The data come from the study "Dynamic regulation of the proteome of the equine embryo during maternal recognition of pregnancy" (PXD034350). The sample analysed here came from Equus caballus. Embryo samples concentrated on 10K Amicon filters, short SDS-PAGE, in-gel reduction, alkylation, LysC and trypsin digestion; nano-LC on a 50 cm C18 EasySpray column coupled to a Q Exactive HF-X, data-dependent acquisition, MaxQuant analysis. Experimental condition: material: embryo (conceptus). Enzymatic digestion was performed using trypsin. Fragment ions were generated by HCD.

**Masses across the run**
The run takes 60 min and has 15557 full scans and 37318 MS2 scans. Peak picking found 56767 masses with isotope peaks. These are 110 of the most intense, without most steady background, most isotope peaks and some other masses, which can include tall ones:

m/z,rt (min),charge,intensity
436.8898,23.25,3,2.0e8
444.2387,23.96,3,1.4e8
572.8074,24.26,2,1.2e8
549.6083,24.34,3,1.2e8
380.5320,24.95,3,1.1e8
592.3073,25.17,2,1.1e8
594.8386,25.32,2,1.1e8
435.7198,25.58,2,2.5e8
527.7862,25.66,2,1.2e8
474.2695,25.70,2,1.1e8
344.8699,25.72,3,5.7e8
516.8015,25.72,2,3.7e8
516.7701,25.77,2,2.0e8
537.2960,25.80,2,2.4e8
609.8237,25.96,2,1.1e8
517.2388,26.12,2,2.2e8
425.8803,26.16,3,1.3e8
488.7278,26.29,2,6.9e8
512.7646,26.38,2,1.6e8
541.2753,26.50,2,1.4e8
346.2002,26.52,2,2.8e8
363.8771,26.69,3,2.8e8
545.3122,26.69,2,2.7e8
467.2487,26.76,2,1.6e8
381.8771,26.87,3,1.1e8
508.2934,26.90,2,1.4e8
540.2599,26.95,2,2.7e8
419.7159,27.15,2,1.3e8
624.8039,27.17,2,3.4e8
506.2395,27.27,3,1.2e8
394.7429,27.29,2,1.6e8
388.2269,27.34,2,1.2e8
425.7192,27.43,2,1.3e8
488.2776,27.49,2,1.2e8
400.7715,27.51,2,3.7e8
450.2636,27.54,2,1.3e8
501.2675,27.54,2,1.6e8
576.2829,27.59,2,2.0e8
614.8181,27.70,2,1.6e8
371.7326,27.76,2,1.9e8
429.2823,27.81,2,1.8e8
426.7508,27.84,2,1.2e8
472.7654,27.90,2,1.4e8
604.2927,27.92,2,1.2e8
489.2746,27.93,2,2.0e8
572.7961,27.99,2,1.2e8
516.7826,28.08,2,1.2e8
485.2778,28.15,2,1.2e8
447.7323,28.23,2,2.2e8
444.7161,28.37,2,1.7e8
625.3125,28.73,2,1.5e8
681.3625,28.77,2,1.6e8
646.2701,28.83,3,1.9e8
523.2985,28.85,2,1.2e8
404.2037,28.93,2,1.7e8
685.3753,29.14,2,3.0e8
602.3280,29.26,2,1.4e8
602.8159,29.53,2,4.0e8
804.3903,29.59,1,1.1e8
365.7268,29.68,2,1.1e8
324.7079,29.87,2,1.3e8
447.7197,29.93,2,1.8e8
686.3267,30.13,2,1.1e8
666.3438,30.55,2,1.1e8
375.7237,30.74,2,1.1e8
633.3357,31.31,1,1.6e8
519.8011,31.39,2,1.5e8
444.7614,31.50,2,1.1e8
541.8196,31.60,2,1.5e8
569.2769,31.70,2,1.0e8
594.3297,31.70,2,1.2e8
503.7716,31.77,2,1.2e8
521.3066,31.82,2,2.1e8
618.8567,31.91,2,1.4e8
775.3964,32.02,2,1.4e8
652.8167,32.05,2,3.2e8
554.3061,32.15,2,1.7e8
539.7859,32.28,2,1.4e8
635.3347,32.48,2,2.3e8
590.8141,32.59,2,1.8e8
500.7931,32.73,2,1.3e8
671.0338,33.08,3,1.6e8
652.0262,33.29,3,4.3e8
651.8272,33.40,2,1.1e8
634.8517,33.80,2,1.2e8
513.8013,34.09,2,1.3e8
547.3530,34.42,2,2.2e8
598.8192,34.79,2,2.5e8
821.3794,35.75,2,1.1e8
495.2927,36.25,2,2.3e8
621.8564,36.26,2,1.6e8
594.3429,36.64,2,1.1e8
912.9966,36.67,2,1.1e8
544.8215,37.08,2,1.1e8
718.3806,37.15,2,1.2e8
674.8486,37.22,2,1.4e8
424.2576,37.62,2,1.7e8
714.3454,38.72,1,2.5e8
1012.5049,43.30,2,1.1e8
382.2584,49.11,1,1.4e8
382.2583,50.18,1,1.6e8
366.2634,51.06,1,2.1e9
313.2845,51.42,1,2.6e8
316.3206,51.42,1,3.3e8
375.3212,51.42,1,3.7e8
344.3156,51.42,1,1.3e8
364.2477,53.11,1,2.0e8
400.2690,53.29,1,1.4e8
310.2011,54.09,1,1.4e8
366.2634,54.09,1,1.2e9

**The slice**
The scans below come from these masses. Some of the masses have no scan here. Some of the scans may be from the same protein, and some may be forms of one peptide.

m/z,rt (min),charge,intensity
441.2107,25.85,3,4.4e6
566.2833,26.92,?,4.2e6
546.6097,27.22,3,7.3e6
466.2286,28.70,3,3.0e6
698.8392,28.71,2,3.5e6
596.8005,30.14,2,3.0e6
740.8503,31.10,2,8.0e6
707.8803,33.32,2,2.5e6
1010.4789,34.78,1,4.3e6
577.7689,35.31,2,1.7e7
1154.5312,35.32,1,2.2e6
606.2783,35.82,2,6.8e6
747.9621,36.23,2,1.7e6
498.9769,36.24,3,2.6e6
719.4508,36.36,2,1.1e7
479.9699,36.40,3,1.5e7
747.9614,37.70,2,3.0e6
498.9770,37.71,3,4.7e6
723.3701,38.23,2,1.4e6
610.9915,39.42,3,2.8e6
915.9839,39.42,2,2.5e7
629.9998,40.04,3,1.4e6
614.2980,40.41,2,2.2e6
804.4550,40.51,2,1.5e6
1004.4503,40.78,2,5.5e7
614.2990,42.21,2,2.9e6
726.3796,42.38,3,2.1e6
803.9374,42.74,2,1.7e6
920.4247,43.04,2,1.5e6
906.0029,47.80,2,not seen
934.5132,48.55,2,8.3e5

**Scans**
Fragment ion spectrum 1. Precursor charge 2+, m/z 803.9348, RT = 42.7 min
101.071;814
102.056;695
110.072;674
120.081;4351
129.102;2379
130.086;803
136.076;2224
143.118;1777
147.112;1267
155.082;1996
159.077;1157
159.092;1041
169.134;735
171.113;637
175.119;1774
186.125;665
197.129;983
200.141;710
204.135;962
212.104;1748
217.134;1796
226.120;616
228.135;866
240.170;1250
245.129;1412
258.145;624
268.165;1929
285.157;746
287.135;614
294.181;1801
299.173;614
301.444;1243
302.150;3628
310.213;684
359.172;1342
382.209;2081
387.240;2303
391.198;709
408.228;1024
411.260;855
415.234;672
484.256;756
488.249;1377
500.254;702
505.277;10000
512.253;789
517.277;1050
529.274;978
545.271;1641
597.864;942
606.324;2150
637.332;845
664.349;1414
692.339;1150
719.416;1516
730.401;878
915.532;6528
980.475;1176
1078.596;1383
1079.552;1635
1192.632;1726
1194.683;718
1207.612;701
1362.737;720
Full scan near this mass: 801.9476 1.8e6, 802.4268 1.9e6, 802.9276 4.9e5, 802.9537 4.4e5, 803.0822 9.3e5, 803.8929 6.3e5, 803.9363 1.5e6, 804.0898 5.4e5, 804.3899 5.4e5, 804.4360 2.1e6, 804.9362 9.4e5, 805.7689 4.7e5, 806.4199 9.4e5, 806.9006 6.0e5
Assignment: FPGINYPVLTPNFK (very high)
From: Hydroxymethylglutaryl-CoA lyase, mitochondrial (HMGCL, A0A3Q2HV64)
Labelled peaks: y4 at 505.277 | y8 at 915.532 | imm(F) at 120.081 | b3 at 302.150 | y1-H2O at 129.102 | a4 at 387.240 | imm(Y) at 136.076 | y5 at 606.324 | int PGIN at 382.209 | int PG at 155.082 | int PGI at 268.165 | y2 at 294.181 | a2 at 217.134 | int GI-CO at 143.118 | int PN at 212.104 | y10 at 1192.632 | int PGINY at 545.271 | y6 at 719.416 | a6 at 664.349 | b2 at 245.129 | y9 at 1078.596 | y4-NH3 at 488.249 | int PNF at 359.172 | y1 at 147.112 | b6 at 692.339 | y3 at 408.228 | int PV at 197.129 | b5 at 529.274 | y13++ at 730.401 | int IN at 228.135 | int PVLT at 411.260 | y1-NH3 at 130.086 | b5-NH3 at 512.253 | int GIN at 285.157 | int PV-CO at 169.134 | y12 at 1362.737 | int IN-CO at 200.141 | y3-NH3 at 391.198 | int PVL at 310.213 | b4 at 415.234 | int GI at 171.113

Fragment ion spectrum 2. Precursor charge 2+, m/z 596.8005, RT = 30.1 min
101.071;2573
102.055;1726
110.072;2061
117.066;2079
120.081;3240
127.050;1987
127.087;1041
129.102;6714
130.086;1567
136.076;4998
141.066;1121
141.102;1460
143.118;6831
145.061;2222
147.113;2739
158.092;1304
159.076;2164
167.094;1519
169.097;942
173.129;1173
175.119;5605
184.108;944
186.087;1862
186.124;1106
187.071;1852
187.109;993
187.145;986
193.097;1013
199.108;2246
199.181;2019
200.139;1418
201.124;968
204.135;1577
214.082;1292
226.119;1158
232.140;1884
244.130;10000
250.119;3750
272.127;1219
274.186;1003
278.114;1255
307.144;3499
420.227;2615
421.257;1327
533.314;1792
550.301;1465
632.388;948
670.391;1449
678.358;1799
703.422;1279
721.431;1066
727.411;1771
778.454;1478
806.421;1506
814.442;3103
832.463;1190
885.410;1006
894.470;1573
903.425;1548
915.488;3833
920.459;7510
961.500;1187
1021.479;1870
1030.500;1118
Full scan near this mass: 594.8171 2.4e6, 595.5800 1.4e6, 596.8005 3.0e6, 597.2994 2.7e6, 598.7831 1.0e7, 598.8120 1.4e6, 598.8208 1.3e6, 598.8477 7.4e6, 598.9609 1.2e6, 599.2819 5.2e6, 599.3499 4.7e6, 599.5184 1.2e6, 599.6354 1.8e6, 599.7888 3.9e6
Assignment: (cam)-SSEEAVILC(cam)K (high)
From: 26S proteasome non-ATPase regulatory subunit 13 (PSMD13, A0A5F5PPJ1)
Labelled peaks: y1-H2O at 129.102 | y2 at 307.144 | y7-H2O at 814.442 | y1 at 147.113 | y3 at 420.227 | b1 at 145.061 | a1 at 117.066 | y4 at 533.314 | imm(E) at 102.055 | y1-NH3 at 130.086 | b2-H2O at 214.082 | y6 at 703.422 | y7 at 832.463 | y8 at 961.500 | y5 at 632.388

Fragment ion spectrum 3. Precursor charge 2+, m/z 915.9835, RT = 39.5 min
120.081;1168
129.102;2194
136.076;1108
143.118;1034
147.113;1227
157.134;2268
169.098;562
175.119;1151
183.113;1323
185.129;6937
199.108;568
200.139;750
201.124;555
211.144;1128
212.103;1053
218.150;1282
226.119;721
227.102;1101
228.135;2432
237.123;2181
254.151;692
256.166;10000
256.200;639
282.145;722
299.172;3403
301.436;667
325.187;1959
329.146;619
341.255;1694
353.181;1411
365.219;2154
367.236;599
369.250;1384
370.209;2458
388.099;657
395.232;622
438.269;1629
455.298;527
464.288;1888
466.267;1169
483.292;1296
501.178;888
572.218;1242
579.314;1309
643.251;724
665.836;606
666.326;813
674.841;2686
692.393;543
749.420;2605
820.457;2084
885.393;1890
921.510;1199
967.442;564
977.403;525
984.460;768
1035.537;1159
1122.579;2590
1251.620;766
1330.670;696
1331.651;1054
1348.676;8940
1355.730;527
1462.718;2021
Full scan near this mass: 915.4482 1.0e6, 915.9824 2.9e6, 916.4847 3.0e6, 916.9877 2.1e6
Assignment: LAALNPESNTAGLDVFAK (very high)
From: Chloride intracellular channel protein 1 (CLIC1, F6ZHQ5)
Labelled peaks: b3 at 256.166 | y13 at 1348.676 | b2 at 185.129 | int ALN at 299.172 | y13++ at 674.841 | y7 at 749.420 | y11 at 1122.579 | int AALN at 370.209 | int LN at 228.135 | a2 at 157.134 | y1-H2O at 129.102 | y3 at 365.219 | y8 at 820.457 | y14 at 1462.718 | int LNP at 325.187 | y4 at 464.288 | a4 at 341.255 | b4 at 369.250 | y5 at 579.314 | b5 at 483.292 | y2 at 218.150 | y1 at 147.113 | y9 at 921.510 | b5-NH3 at 466.267 | imm(F) at 120.081 | int PE at 227.102 | y13-NH3 at 1331.651 | int NP at 212.103 | y13-NH3++ at 666.326 | y12 at 1251.620 | y2-H2O at 200.139 | y13-H2O at 1330.670 | y13-H2O++ at 665.836 | int PE-CO at 199.108 | y2-NH3 at 201.124 | y6 at 692.393 | a5 at 455.298

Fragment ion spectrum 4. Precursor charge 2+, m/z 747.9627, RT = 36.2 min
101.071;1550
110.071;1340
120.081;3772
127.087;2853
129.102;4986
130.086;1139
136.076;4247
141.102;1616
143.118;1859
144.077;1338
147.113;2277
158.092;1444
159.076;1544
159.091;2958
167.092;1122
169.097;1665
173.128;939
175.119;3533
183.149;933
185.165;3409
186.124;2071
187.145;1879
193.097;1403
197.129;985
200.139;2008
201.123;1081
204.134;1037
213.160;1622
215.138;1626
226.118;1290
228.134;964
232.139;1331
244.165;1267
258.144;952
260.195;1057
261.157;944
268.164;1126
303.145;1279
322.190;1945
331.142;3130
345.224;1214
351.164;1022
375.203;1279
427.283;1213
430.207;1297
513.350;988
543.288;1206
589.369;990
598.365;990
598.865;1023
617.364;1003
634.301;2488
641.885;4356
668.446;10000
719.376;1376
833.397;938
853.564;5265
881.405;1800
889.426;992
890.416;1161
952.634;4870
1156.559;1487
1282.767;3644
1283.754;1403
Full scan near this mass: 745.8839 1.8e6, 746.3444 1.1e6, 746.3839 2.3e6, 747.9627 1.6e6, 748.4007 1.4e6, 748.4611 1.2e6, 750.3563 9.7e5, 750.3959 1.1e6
Assignment: LVSGWVK(cam)PIIIGR (high)
From: isocitrate dehydrogenase (NADP(+)) (IDH1, A0A9L0TM63)
Labelled peaks: y6 at 668.446 | y7 at 853.564 | y8 at 952.634 | y11++ at 641.885 | y11 at 1282.767 | y1 at 175.119 | a2 at 185.165 | int SGW at 331.142 | imm(W) at 159.091 | b2 at 213.160 | y1-NH3 at 158.092 | y2 at 232.139 | int VSGW at 430.207 | y3 at 345.224 | y7++ at 427.283 | b5 at 543.288 | y10++ isotope at 598.865 | y10++ at 598.365

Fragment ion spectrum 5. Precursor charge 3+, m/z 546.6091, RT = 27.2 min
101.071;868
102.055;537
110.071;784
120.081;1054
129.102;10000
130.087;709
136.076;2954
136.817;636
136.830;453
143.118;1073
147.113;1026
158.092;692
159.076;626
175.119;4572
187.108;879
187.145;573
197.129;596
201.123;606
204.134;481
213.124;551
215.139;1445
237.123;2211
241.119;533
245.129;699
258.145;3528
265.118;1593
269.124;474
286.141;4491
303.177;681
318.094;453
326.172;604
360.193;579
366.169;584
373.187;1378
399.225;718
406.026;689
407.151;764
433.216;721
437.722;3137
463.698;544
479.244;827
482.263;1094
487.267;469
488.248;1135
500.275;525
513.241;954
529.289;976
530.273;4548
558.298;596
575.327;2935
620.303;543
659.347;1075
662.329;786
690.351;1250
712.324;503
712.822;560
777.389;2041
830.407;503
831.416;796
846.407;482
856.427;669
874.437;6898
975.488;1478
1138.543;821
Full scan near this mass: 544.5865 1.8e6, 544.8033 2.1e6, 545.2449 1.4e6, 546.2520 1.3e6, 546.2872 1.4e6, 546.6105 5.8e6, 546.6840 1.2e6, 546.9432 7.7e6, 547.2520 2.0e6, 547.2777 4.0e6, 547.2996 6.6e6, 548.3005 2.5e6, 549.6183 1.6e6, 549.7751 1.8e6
Assignment: (cam)-VEITYTPSDGSQKR (low); VE(cam)ITYTPSDGSQKR (very low)
The site of the modification is ambiguous.
From: isocitrate dehydrogenase (NADP(+)) (IDH1, A0A9L0TM63), if the peptide is right
Labelled peaks, taking the likeliest candidate: a1 at 129.102 | y8 at 874.437 | y1 at 175.119 | b2 at 286.141 | a2 at 258.145 | y8++ at 437.722 | imm(Y) at 136.076 | y5 at 575.327 | int TY-CO at 237.123 | y7 at 777.389 | int TY at 265.118 | y9 at 975.488 | int IT at 215.139 | y6 at 690.351 | y9++ at 488.248 | b4-H2O at 482.263 | imm(Q) at 101.071 | y9-H2O++ at 479.244 | y10 at 1138.543 | b3 at 399.225 | y1-NH3 at 158.092 | y8-H2O at 856.427 | int IT-H2O at 197.129 | y5-NH3 at 558.298 | int TYT at 366.169 | int IT-CO at 187.145 | y11++ at 620.303 | imm(E) at 102.055 | b4 at 500.275

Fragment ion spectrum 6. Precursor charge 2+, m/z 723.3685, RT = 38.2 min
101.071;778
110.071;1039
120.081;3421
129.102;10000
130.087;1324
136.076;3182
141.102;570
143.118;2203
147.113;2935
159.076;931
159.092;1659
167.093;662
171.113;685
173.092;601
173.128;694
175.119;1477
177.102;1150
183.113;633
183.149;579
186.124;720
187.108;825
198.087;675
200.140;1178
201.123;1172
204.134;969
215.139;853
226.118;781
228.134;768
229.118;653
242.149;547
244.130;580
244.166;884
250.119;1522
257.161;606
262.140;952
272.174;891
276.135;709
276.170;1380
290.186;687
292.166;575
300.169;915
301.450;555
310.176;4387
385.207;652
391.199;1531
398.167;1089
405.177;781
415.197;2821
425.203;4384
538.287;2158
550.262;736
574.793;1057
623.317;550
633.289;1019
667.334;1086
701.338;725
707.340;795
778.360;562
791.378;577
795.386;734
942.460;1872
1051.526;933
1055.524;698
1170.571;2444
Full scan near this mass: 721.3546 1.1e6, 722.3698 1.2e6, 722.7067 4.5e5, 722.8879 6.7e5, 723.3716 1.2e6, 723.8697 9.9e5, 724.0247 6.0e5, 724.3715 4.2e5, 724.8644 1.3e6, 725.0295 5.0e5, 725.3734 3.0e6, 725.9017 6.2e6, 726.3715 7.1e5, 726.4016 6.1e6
Assignment: FKDIFQEIYDK (very high)
From: isocitrate dehydrogenase (NADP(+)) (IDH1, A0A9L0TM63)
Labelled peaks: y1-H2O at 129.102 | y3 at 425.203 | imm(F) at 120.081 | imm(Y) at 136.076 | y1 at 147.113 | y9 at 1170.571 | y4 at 538.287 | y7 at 942.460 | b3 at 391.199 | b2 at 276.170 | y1-NH3 at 130.087 | y5 at 667.334 | y2 at 262.140 | int FQE at 405.177 | imm(Q) at 101.071 | y6 at 795.386 | y8 at 1055.524 | y2-H2O at 244.130 | y6-NH3 at 778.360

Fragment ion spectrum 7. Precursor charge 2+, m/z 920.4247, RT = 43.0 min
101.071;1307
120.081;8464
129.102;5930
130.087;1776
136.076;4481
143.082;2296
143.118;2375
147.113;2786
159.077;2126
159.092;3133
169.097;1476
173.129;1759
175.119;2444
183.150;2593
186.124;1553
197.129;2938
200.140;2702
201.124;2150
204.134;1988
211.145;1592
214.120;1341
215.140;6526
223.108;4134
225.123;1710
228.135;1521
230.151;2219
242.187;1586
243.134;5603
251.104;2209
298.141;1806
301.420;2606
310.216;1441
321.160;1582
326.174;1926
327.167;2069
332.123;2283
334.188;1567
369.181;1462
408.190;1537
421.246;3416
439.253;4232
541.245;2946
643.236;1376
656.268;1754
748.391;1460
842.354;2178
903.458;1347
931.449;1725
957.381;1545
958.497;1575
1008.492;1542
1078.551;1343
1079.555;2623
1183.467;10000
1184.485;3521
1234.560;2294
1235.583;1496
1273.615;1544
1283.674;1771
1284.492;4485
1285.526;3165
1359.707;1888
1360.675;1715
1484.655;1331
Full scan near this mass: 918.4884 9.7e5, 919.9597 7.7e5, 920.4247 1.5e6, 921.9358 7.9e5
Assignment: ELLTVTPEDWDFC(cam)SK (very high)
From: 5'-nucleotidase domain-containing protein 1 (NT5DC1, A0A9L0SP37)
Labelled peaks: y9 at 1183.467 | imm(F) at 120.081 | a2 at 215.140 | y1-H2O at 129.102 | b2 at 243.134 | b4-H2O at 439.253 | imm(W) at 159.092 | y4 at 541.245 | y1 at 147.113 | y6 at 842.354 | y1-NH3 at 130.087 | y5 at 656.268 | b2-H2O at 225.123 | y7 at 957.381 | int PEDWD at 643.236 | y12 at 1484.655

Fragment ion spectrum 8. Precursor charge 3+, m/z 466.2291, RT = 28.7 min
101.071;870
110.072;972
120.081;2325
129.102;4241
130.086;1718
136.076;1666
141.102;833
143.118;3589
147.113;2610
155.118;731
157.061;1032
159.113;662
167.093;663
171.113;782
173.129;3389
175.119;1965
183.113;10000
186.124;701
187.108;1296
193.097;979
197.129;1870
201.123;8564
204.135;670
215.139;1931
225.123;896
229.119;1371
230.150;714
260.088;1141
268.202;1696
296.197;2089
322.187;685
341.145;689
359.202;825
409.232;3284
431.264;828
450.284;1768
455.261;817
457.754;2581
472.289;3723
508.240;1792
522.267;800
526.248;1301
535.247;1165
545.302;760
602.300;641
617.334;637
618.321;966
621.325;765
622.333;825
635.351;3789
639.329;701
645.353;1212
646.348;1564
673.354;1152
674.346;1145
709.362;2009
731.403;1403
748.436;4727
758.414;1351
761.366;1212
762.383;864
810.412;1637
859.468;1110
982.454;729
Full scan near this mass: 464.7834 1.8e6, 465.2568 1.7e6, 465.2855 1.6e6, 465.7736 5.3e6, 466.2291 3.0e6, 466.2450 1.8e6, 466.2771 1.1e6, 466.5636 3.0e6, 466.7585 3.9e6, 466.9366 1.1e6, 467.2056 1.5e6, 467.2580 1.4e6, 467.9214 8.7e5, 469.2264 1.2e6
Assignment: DIVSD(cam)TSGDFRK (high)
From: Annexin (ANXA2, A0A9L0RJG1)
Labelled peaks: a2 at 201.123 | y1-H2O at 129.102 | y1 at 147.113 | imm(F) at 120.081 | y6 at 709.362 | y3 at 450.284 | y1-NH3 at 130.086 | y7 at 810.412 | b2 at 229.119 | y9-H2O++ at 526.248 | y9++ at 535.247 | int SGD at 260.088 | y5 at 622.333 | y8 at 982.454

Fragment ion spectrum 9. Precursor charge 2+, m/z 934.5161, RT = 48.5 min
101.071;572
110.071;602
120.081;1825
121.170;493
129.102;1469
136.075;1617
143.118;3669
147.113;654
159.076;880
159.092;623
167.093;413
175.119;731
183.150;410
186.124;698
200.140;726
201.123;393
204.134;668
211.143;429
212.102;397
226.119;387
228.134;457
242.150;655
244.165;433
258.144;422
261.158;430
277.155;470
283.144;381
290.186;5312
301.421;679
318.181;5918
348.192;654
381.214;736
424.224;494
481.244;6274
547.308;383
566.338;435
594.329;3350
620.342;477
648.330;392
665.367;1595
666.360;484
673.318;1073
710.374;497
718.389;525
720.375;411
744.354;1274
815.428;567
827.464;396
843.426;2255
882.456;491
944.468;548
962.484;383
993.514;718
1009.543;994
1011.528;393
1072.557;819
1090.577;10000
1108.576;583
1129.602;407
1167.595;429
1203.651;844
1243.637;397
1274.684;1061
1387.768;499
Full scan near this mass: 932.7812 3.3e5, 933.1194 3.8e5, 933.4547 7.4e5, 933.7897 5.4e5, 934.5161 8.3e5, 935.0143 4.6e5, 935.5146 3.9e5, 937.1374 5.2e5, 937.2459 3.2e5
Assignment: (cam)-LFYLALPPSVYEAVTK (moderate)
From: Glucose-6-phosphate 1-dehydrogenase (G6PD, F7DMG5), if the peptide is right
Labelled peaks: y10 at 1090.577 | b3 at 481.244 | b2 at 318.181 | a2 at 290.186 | a1 at 143.118 | b4 at 594.329 | imm(F) at 120.081 | imm(Y) at 136.075 | b5 at 665.367 | y1-H2O at 129.102 | int PPSVYE at 673.318 | y11 at 1203.651 | y10-H2O at 1072.557 | int PPSV at 381.214 | int YLA at 348.192 | y1 at 147.113 | y6 at 710.374 | int FYL at 424.224 | int YL at 277.155 | int LP at 211.143 | int LP-CO at 183.150 | int VT at 201.123 | y5 at 547.308

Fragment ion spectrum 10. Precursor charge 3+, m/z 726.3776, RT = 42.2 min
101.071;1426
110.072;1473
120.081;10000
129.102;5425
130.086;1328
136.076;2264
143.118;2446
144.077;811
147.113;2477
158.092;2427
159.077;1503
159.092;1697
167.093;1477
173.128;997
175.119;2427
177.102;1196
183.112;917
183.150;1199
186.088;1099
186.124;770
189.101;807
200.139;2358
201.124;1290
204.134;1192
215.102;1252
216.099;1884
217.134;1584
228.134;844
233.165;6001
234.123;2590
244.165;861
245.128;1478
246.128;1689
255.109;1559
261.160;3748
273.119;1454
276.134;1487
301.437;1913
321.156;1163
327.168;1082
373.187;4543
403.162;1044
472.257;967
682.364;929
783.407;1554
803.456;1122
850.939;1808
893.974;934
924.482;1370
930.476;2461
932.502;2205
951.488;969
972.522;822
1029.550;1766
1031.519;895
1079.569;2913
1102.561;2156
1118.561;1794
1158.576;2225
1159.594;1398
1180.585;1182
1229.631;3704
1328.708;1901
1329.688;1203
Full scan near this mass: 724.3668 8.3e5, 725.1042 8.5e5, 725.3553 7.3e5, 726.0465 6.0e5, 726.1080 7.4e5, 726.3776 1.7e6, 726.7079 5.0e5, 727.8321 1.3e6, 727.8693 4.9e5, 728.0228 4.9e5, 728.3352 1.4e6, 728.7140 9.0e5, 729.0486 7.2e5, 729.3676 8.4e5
Assignment: not identified

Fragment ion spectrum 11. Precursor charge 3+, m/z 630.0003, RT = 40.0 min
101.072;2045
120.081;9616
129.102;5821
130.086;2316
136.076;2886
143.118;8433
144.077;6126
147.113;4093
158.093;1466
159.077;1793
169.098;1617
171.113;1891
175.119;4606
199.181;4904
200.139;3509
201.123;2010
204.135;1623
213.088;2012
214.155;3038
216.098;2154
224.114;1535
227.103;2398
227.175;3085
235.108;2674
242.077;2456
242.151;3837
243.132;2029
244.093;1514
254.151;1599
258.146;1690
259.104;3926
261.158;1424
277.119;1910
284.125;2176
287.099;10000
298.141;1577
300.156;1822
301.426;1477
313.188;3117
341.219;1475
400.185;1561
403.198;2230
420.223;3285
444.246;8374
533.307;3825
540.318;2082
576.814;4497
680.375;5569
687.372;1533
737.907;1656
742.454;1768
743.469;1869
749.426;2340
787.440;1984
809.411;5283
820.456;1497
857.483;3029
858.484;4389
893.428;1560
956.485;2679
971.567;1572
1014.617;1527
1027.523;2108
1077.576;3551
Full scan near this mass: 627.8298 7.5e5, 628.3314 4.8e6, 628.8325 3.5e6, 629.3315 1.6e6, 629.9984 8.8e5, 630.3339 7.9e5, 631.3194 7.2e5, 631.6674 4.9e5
Assignment: (cam)-LAALNPESNTAGLDVFAK (low)
From: Chloride intracellular channel protein 1 (CLIC1, F6ZHQ5), if the peptide is right
Labelled peaks: imm(F) at 120.081 | a1 at 143.118 | y1-H2O at 129.102 | y1 at 147.113 | b2 at 242.151 | y2-H2O at 200.139 | b3 at 313.188 | a2 at 214.155 | y7 at 749.426 | y1-NH3 at 130.086 | b5 at 540.318 | y2-NH3 at 201.123 | b1 at 171.113 | y8 at 820.456

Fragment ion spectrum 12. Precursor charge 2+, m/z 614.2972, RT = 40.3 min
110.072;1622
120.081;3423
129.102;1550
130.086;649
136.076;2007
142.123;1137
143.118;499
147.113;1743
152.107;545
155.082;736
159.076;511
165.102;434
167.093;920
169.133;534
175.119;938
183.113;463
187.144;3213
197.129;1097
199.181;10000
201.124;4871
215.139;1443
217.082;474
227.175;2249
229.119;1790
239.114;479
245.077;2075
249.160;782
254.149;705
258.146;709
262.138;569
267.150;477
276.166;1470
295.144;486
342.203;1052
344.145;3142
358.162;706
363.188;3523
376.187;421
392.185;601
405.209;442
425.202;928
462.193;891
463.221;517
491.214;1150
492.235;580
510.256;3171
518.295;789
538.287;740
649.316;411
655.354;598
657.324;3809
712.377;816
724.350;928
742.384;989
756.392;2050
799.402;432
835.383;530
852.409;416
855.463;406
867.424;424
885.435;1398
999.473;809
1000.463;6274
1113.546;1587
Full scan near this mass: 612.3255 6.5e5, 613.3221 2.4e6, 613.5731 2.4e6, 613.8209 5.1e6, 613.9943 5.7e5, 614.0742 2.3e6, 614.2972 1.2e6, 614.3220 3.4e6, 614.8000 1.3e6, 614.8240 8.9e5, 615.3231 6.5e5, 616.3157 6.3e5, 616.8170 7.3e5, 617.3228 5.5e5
Compared with scan 6, the neutral mass is about 218.14 Da lighter. Shared peaks include that scan's y1, y2, y3 and y4.
Assignment: DIFQE(cam)IYDK (moderate)
From: isocitrate dehydrogenase (NADP(+)) (IDH1, A0A9L0TM63), if the peptide is right
Labelled peaks: a2 at 201.124 | imm(F) at 120.081 | imm(Y) at 136.076 | b2 at 229.119 | y1 at 147.113 | y1-H2O at 129.102 | y3 at 425.202 | y5 at 724.350 | y7 at 999.473 | y4 at 538.287 | y1-NH3 at 130.086 | y2 at 262.138 | y6-NH3 at 835.383 | int E(cam)IY at 463.221 | b3 at 376.187 | y6 at 852.409

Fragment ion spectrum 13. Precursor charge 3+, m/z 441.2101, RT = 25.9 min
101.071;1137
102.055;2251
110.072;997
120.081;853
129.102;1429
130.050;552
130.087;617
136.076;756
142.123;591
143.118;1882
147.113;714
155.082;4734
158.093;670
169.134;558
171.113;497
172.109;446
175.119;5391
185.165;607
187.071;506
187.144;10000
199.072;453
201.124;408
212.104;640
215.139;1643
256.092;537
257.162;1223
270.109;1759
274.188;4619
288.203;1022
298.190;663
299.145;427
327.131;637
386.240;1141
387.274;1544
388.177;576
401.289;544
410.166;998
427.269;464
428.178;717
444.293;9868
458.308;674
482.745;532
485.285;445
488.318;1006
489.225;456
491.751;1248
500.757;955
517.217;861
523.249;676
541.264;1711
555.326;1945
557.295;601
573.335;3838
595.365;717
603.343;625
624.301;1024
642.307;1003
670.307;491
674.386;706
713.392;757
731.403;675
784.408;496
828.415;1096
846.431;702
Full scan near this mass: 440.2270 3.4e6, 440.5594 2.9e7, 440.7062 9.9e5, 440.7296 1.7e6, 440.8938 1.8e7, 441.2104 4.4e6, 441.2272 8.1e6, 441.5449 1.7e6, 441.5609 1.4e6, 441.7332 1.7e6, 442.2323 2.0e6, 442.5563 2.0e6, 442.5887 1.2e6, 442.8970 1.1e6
Assignment: (carb)-RMGESDDSILR (very low)
From: Small ribosomal subunit protein eS21 (RPS21, A0A3Q2LKV4), if the peptide is right
Labelled peaks: y1 at 175.119 | imm(E) at 102.055 | y2 at 288.203 | y4 at 488.318 | b4 at 517.217 | y1-NH3 at 158.093 | y5 at 603.343 | b3 at 388.177 | y3 at 401.289 | a4 at 489.225

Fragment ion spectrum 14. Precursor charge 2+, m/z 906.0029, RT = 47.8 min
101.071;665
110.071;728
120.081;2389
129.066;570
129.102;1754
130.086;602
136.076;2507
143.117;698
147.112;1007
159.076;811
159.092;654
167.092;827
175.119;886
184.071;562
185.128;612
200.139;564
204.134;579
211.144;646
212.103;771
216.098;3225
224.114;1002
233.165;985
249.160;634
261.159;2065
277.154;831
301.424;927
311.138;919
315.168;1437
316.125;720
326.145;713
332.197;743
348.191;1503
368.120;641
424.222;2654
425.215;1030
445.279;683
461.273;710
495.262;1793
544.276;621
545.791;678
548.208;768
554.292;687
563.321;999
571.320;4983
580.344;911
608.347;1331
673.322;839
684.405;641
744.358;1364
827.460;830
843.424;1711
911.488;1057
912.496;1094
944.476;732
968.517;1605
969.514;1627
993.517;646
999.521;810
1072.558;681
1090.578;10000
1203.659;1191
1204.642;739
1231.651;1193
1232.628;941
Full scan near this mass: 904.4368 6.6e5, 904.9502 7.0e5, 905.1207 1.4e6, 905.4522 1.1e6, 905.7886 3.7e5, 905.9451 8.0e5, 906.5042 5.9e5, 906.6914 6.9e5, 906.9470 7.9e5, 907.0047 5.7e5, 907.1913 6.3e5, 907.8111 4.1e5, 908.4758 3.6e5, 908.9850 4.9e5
Assignment: LFYLALPPSVYEAVTK (high)
From: Glucose-6-phosphate 1-dehydrogenase (G6PD, F7DMG5)
Labelled peaks: y10 at 1090.578 | b3 at 424.222 | imm(Y) at 136.076 | imm(F) at 120.081 | b2 at 261.159 | int FYLA at 495.262 | y1-H2O at 129.102 | int YLA at 348.191 | b5 at 608.347 | y11 at 1203.659 | y1 at 147.112 | a2 at 233.165 | a5 at 580.344 | int PPSVYE at 673.322 | int YLAL at 461.273 | y10-H2O at 1072.558 | y10++ at 545.791 | y9 at 993.517 | int PPSVY at 544.276 | y1-NH3 at 130.086

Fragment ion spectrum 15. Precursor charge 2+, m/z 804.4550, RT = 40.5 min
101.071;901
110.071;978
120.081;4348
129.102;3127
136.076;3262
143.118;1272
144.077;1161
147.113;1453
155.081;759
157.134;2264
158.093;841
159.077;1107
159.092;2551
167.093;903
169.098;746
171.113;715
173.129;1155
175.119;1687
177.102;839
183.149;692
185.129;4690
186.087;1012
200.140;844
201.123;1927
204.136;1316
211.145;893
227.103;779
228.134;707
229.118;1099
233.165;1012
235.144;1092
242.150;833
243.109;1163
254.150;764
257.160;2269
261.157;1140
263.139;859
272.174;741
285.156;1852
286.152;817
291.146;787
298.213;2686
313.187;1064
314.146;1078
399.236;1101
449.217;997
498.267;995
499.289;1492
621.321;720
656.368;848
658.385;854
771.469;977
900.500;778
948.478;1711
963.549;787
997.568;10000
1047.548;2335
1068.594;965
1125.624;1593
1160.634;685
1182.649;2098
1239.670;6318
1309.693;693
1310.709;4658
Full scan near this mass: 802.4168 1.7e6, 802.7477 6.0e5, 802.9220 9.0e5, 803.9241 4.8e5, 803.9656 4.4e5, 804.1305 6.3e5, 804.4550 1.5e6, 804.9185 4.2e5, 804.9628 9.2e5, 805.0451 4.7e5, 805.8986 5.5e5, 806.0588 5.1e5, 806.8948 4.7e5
Assignment: ALIAGGGAPEIE(cam)LALR (moderate)
From: T-complex protein 1 subunit delta (CCT4, F6Z6Q7), if the peptide is right
Labelled peaks: y8 at 997.568 | y12 at 1239.670 | b2 at 185.129 | y13 at 1310.709 | b3 at 298.213 | a2 at 157.134 | y11 at 1182.649 | y1 at 175.119 | y10 at 1125.624 | y8++ at 499.289 | int AGGG at 243.109 | int AGG at 186.087 | y6 at 771.469 | y9 at 1068.594 | y5 at 658.385 | y1-NH3 at 158.093 | int IAG at 242.150 | int PE at 227.103 | int AP at 169.098

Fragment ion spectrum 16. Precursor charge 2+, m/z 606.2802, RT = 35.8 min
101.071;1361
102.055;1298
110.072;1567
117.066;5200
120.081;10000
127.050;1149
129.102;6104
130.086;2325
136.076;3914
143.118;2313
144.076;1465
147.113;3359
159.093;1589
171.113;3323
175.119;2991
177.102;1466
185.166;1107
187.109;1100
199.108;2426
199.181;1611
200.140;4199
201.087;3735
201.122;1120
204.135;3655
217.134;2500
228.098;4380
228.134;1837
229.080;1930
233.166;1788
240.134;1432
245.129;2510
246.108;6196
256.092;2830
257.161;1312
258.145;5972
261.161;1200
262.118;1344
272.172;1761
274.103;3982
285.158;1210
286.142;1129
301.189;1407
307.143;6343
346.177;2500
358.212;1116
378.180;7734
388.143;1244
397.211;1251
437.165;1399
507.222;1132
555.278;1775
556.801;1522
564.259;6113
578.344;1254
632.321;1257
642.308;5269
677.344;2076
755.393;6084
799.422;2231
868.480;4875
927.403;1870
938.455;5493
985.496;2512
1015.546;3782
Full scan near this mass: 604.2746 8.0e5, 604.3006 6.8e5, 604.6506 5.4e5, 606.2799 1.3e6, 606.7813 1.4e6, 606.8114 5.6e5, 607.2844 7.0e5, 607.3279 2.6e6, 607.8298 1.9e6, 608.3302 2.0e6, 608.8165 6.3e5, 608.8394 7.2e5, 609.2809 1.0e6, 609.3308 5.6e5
Assignment: (cam)-SEGGFIWAC(cam)K (low); SE(cam)GGFIWAC(cam)K (very low)
The site of the modification is ambiguous.
From: isocitrate dehydrogenase (NADP(+)) (IDH1, A0A9L0TM63), if the peptide is right
Labelled peaks, taking the likeliest candidate: imm(F) at 120.081 | y3 at 378.180 | y2 at 307.143 | a2 at 246.108 | y4 at 564.259 | y1-H2O at 129.102 | y8 at 938.455 | a1 at 117.066 | b2 at 274.103 | y1 at 147.113 | b2-H2O at 256.092 | y1-NH3 at 130.086 | y5 at 677.344 | imm(W) at 159.093 | int GGF at 262.118 | imm(E) at 102.055 | b4 at 388.143

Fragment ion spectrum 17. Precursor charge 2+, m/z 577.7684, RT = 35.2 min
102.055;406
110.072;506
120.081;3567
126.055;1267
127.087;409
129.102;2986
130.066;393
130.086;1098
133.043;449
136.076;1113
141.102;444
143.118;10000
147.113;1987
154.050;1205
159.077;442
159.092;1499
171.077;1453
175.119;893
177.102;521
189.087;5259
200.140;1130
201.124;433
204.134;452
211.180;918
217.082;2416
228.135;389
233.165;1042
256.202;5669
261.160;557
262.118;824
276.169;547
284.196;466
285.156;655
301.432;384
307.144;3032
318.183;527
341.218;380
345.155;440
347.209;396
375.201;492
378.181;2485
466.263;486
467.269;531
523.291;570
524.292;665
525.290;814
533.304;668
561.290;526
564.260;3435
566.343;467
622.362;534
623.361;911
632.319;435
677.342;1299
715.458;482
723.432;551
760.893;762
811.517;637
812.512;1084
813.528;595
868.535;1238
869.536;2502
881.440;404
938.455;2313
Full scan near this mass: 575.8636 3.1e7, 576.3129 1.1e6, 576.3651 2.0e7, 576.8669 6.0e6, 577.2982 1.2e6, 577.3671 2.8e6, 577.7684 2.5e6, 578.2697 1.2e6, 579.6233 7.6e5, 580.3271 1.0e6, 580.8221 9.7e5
Assignment: SEGGFIWAC(cam)K (very high)
From: isocitrate dehydrogenase (NADP(+)) (IDH1, A0A9L0TM63)
Labelled peaks: a2 at 189.087 | imm(F) at 120.081 | y4 at 564.260 | y2 at 307.144 | y1-H2O at 129.102 | y3 at 378.181 | b2 at 217.082 | y8 at 938.455 | y1 at 147.113 | imm(W) at 159.092 | y5 at 677.342 | y1-NH3 at 130.086 | int GGF at 262.118 | int GFI at 318.183 | int GGFI at 375.201 | imm(C(cam)) at 133.043 | imm(E) at 102.055 | y7 at 881.440

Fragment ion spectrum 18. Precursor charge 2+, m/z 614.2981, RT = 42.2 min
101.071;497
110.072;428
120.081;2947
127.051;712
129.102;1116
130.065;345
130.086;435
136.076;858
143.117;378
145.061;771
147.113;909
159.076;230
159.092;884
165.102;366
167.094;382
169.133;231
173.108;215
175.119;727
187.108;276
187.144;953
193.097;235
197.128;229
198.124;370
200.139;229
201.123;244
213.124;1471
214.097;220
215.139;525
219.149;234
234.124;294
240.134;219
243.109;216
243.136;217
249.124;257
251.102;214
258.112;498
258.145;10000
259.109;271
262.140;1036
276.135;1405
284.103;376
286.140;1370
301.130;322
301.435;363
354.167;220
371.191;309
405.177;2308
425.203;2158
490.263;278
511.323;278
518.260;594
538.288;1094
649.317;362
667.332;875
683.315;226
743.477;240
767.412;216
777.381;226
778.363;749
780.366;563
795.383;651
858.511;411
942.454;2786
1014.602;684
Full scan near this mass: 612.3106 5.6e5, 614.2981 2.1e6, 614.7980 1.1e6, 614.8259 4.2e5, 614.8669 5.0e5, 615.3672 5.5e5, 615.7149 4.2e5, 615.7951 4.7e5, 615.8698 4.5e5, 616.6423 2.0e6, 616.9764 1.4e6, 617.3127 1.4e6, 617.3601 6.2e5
Assignment: (cam)-DIFQEIYDK (low); D(cam)IFQEIYDK (very low)
The site of the modification is ambiguous.
From: isocitrate dehydrogenase (NADP(+)) (IDH1, A0A9L0TM63), if the peptide is right
Labelled peaks, taking the likeliest candidate: a2 at 258.145 | imm(F) at 120.081 | y7 at 942.454 | int FQE at 405.177 | y3 at 425.203 | int FQ at 276.135 | b2 at 286.140 | y1-H2O at 129.102 | y4 at 538.288 | y2 at 262.140 | y1 at 147.113 | y5 at 667.332 | imm(Y) at 136.076 | a1 at 145.061 | y6-NH3 at 778.363 | y6 at 795.383 | int IFQE at 518.260 | int EI-CO at 215.139 | imm(Q) at 101.071 | y1-NH3 at 130.086 | y5-H2O at 649.317 | int QEI at 371.191 | y6-H2O at 777.381 | int EI at 243.136

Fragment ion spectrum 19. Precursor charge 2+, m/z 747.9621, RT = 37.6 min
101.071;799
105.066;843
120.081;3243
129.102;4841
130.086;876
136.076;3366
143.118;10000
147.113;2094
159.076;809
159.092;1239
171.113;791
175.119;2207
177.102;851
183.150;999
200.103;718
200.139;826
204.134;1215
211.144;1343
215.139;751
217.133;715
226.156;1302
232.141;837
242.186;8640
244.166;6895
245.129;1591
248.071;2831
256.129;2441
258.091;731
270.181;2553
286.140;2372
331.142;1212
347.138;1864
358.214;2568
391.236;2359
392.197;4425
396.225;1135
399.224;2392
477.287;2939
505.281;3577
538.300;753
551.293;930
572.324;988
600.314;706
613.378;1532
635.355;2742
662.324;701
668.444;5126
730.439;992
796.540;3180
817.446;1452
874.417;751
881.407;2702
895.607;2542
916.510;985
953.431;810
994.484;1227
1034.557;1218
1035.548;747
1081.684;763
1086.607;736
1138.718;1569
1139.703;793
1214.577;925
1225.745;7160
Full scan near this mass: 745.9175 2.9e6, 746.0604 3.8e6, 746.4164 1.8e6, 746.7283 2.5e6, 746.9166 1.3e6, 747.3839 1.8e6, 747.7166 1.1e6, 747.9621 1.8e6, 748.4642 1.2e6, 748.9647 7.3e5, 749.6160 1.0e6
The same precursor as scan 4. A modification may sit on another residue here, which would move the fragments between the two sites. The peaks in common include scan 4's y1, y2 and y6.
Assignment: (cam)-LVSGWVKPIIIGR (high)
From: isocitrate dehydrogenase (NADP(+)) (IDH1, A0A9L0TM63)
Labelled peaks: a1 at 143.118 | a2 at 242.186 | y11 at 1225.745 | y6 at 668.444 | y7 at 796.540 | b2 at 270.181 | y8 at 895.607 | y1 at 175.119 | y10 at 1138.718 | y11++ at 613.378 | imm(W) at 159.092 | int SGW at 331.142 | b4-H2O at 396.225 | y2 at 232.141 | b1 at 171.113 | y9 at 1081.684 | b5 at 600.314

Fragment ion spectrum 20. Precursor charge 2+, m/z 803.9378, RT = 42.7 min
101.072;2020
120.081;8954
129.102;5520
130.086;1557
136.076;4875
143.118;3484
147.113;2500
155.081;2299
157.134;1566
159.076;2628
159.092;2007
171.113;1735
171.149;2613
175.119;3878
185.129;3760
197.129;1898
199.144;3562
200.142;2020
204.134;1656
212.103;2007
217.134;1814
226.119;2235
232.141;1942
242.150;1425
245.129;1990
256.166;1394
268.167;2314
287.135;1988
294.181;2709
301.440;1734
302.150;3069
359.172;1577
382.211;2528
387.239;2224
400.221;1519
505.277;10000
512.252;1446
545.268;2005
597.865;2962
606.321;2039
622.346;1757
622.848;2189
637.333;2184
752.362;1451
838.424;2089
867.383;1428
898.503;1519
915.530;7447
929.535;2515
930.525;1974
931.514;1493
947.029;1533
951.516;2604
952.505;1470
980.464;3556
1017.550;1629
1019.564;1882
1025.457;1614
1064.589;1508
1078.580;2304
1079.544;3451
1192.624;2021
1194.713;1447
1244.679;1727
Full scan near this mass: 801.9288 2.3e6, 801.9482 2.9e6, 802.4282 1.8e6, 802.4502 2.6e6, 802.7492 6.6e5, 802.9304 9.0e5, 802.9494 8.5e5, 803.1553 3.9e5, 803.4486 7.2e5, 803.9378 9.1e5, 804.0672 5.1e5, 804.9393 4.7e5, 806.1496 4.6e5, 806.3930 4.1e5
Same precursor as scan 1 and at about the same time. Recurring here: that scan's b2, b3, y1, y2, y4, y5 and y8.
Assignment: FPGINYPVLTPNFK (very high)
From: Hydroxymethylglutaryl-CoA lyase, mitochondrial (HMGCL, A0A3Q2HV64)
Labelled peaks: y4 at 505.277 | imm(F) at 120.081 | y8 at 915.530 | y1-H2O at 129.102 | imm(Y) at 136.076 | b3 at 302.150 | y2 at 294.181 | int PGIN at 382.211 | y1 at 147.113 | int PGI at 268.167 | y5 at 606.321 | int PGINY at 545.268 | b2 at 245.129 | a2 at 217.134 | int PNF at 359.172 | y1-NH3 at 130.086 | y8-NH3 at 898.503 | b5-NH3 at 512.252

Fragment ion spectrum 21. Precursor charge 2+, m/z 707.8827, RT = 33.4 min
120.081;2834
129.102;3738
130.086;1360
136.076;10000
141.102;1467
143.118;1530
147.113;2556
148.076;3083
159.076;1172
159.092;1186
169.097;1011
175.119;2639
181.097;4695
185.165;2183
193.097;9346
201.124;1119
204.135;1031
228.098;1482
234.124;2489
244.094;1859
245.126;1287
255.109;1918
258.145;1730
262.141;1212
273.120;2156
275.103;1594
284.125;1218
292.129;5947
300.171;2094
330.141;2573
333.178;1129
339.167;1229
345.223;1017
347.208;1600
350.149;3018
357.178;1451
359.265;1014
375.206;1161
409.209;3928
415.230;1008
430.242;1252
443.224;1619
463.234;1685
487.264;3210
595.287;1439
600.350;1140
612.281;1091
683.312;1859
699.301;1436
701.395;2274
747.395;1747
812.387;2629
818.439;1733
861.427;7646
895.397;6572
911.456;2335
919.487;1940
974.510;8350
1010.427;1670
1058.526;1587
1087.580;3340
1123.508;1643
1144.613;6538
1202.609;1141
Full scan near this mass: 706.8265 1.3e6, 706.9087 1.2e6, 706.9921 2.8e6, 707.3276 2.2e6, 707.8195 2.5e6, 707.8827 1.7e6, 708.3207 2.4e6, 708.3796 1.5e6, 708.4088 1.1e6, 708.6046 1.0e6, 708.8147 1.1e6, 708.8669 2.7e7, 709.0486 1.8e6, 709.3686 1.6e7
Assignment: VIDPATATSVD(cam)LR (very low)
From: T-complex protein 1 subunit delta (CCT4, F6Z6Q7), if the peptide is right
Labelled peaks: y10 at 1087.580 | y1 at 175.119 | a2 at 185.165 | y8 at 919.487 | y6 at 747.395 | y7 at 818.439 | y3-NH3 at 443.224 | y11 at 1202.609

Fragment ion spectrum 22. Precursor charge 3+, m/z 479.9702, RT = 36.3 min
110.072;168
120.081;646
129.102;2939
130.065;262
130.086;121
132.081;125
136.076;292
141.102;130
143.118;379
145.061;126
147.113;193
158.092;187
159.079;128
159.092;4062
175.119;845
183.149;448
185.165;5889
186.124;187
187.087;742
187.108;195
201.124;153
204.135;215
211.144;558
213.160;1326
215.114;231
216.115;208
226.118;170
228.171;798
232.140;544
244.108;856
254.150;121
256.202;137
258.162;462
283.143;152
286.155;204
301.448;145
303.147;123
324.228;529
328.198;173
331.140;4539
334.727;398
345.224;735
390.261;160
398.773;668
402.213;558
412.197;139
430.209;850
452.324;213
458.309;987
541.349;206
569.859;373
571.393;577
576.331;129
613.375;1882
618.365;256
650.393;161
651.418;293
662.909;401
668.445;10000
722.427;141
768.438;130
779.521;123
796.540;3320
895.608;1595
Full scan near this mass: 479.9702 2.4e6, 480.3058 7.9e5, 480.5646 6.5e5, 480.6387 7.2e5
Relative to scan 19, this peptide measures about 57.02 Da lighter. Shared peaks include scan 19's y1, y2, y6, y7, y8 and y11++. Shifted by that mass: scan 19's b2 to 213.160.
Assignment: LVSGWVKPIIIGR (very high)
From: isocitrate dehydrogenase (NADP(+)) (IDH1, A0A9L0TM63)
Labelled peaks: y6 at 668.445 | a2 at 185.165 | int SGW at 331.140 | imm(W) at 159.092 | y7 at 796.540 | y11++ at 613.375 | y8 at 895.608 | b2 at 213.160 | y4 at 458.309 | int GW at 244.108 | int VSGW at 430.209 | y1 at 175.119 | int VK at 228.171 | y3 at 345.224 | y7++ at 398.773 | y5 at 571.393 | int PI at 211.144 | y2 at 232.140 | int PII at 324.228 | int WV-CO at 258.162 | int PI-CO at 183.149 | y12++ at 662.909 | y6++ at 334.727 | y10++ at 569.859 | y6-NH3 at 651.418 | y2-NH3 at 215.114 | int KPII at 452.324 | int GW-CO at 216.115 | y9++ at 541.349 | int WV at 286.155 | int VS at 187.108 | y1-NH3 at 158.092 | y3-NH3 at 328.198 | y7-NH3++ at 390.261 | int SG at 145.061 | y7-NH3 at 779.521

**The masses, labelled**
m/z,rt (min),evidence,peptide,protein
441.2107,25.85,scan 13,(carb)-RMGESDDSILR (only a guess),"RPS21, if the peptide is right"
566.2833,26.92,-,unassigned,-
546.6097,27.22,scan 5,(cam)-VEITYTPSDGSQKR (only a guess),"IDH1, if the peptide is right"
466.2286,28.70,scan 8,DIVSD(cam)TSGDFRK,ANXA2
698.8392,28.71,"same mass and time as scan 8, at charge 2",DIVSD(cam)TSGDFRK,ANXA2
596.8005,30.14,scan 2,(cam)-SSEEAVILC(cam)K,PSMD13
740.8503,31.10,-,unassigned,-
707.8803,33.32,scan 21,VIDPATATSVD(cam)LR (only a guess),"CCT4, if the peptide is right"
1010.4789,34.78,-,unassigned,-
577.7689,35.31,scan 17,SEGGFIWAC(cam)K,IDH1
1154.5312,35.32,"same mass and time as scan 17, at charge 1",SEGGFIWAC(cam)K,IDH1
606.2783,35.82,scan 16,(cam)-SEGGFIWAC(cam)K (only a guess),"IDH1, if the peptide is right"
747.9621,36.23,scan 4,LVSGWVK(cam)PIIIGR,IDH1
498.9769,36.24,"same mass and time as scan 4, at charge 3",LVSGWVK(cam)PIIIGR,IDH1
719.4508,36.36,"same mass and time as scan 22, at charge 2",LVSGWVKPIIIGR,IDH1
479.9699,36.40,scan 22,LVSGWVKPIIIGR,IDH1
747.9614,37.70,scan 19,(cam)-LVSGWVKPIIIGR,IDH1
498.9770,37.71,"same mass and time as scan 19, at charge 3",(cam)-LVSGWVKPIIIGR,IDH1
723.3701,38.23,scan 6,FKDIFQEIYDK,IDH1
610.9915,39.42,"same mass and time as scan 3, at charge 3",LAALNPESNTAGLDVFAK,CLIC1
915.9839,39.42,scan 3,LAALNPESNTAGLDVFAK,CLIC1
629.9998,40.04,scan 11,(cam)-LAALNPESNTAGLDVFAK (only a guess),"CLIC1, if the peptide is right"
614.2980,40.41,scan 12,DIFQE(cam)IYDK (uncertain),"IDH1, if the peptide is right"
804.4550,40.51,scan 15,ALIAGGGAPEIE(cam)LALR (uncertain),"CCT4, if the peptide is right"
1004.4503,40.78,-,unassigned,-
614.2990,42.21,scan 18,(cam)-DIFQEIYDK (only a guess),"IDH1, if the peptide is right"
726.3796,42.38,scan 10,unassigned,-
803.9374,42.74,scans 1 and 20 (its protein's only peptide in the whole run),FPGINYPVLTPNFK,HMGCL (rests on one peptide)
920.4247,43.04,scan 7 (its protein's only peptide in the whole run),ELLTVTPEDWDFC(cam)SK,NT5DC1 (rests on one peptide)
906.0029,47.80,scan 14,LFYLALPPSVYEAVTK,G6PD
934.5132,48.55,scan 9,(cam)-LFYLALPPSVYEAVTK (uncertain),"G6PD, if the peptide is right"

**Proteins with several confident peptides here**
- Scans 4, 6, 17, 19 and 22: 3 peptides of isocitrate dehydrogenase (NADP(+)) (IDH1, A0A9L0TM63). These scans cover residues 347-359, 450-460 and 488-497 of its 641 residues. Scans 5, 12, 16 and 18 may belong here too.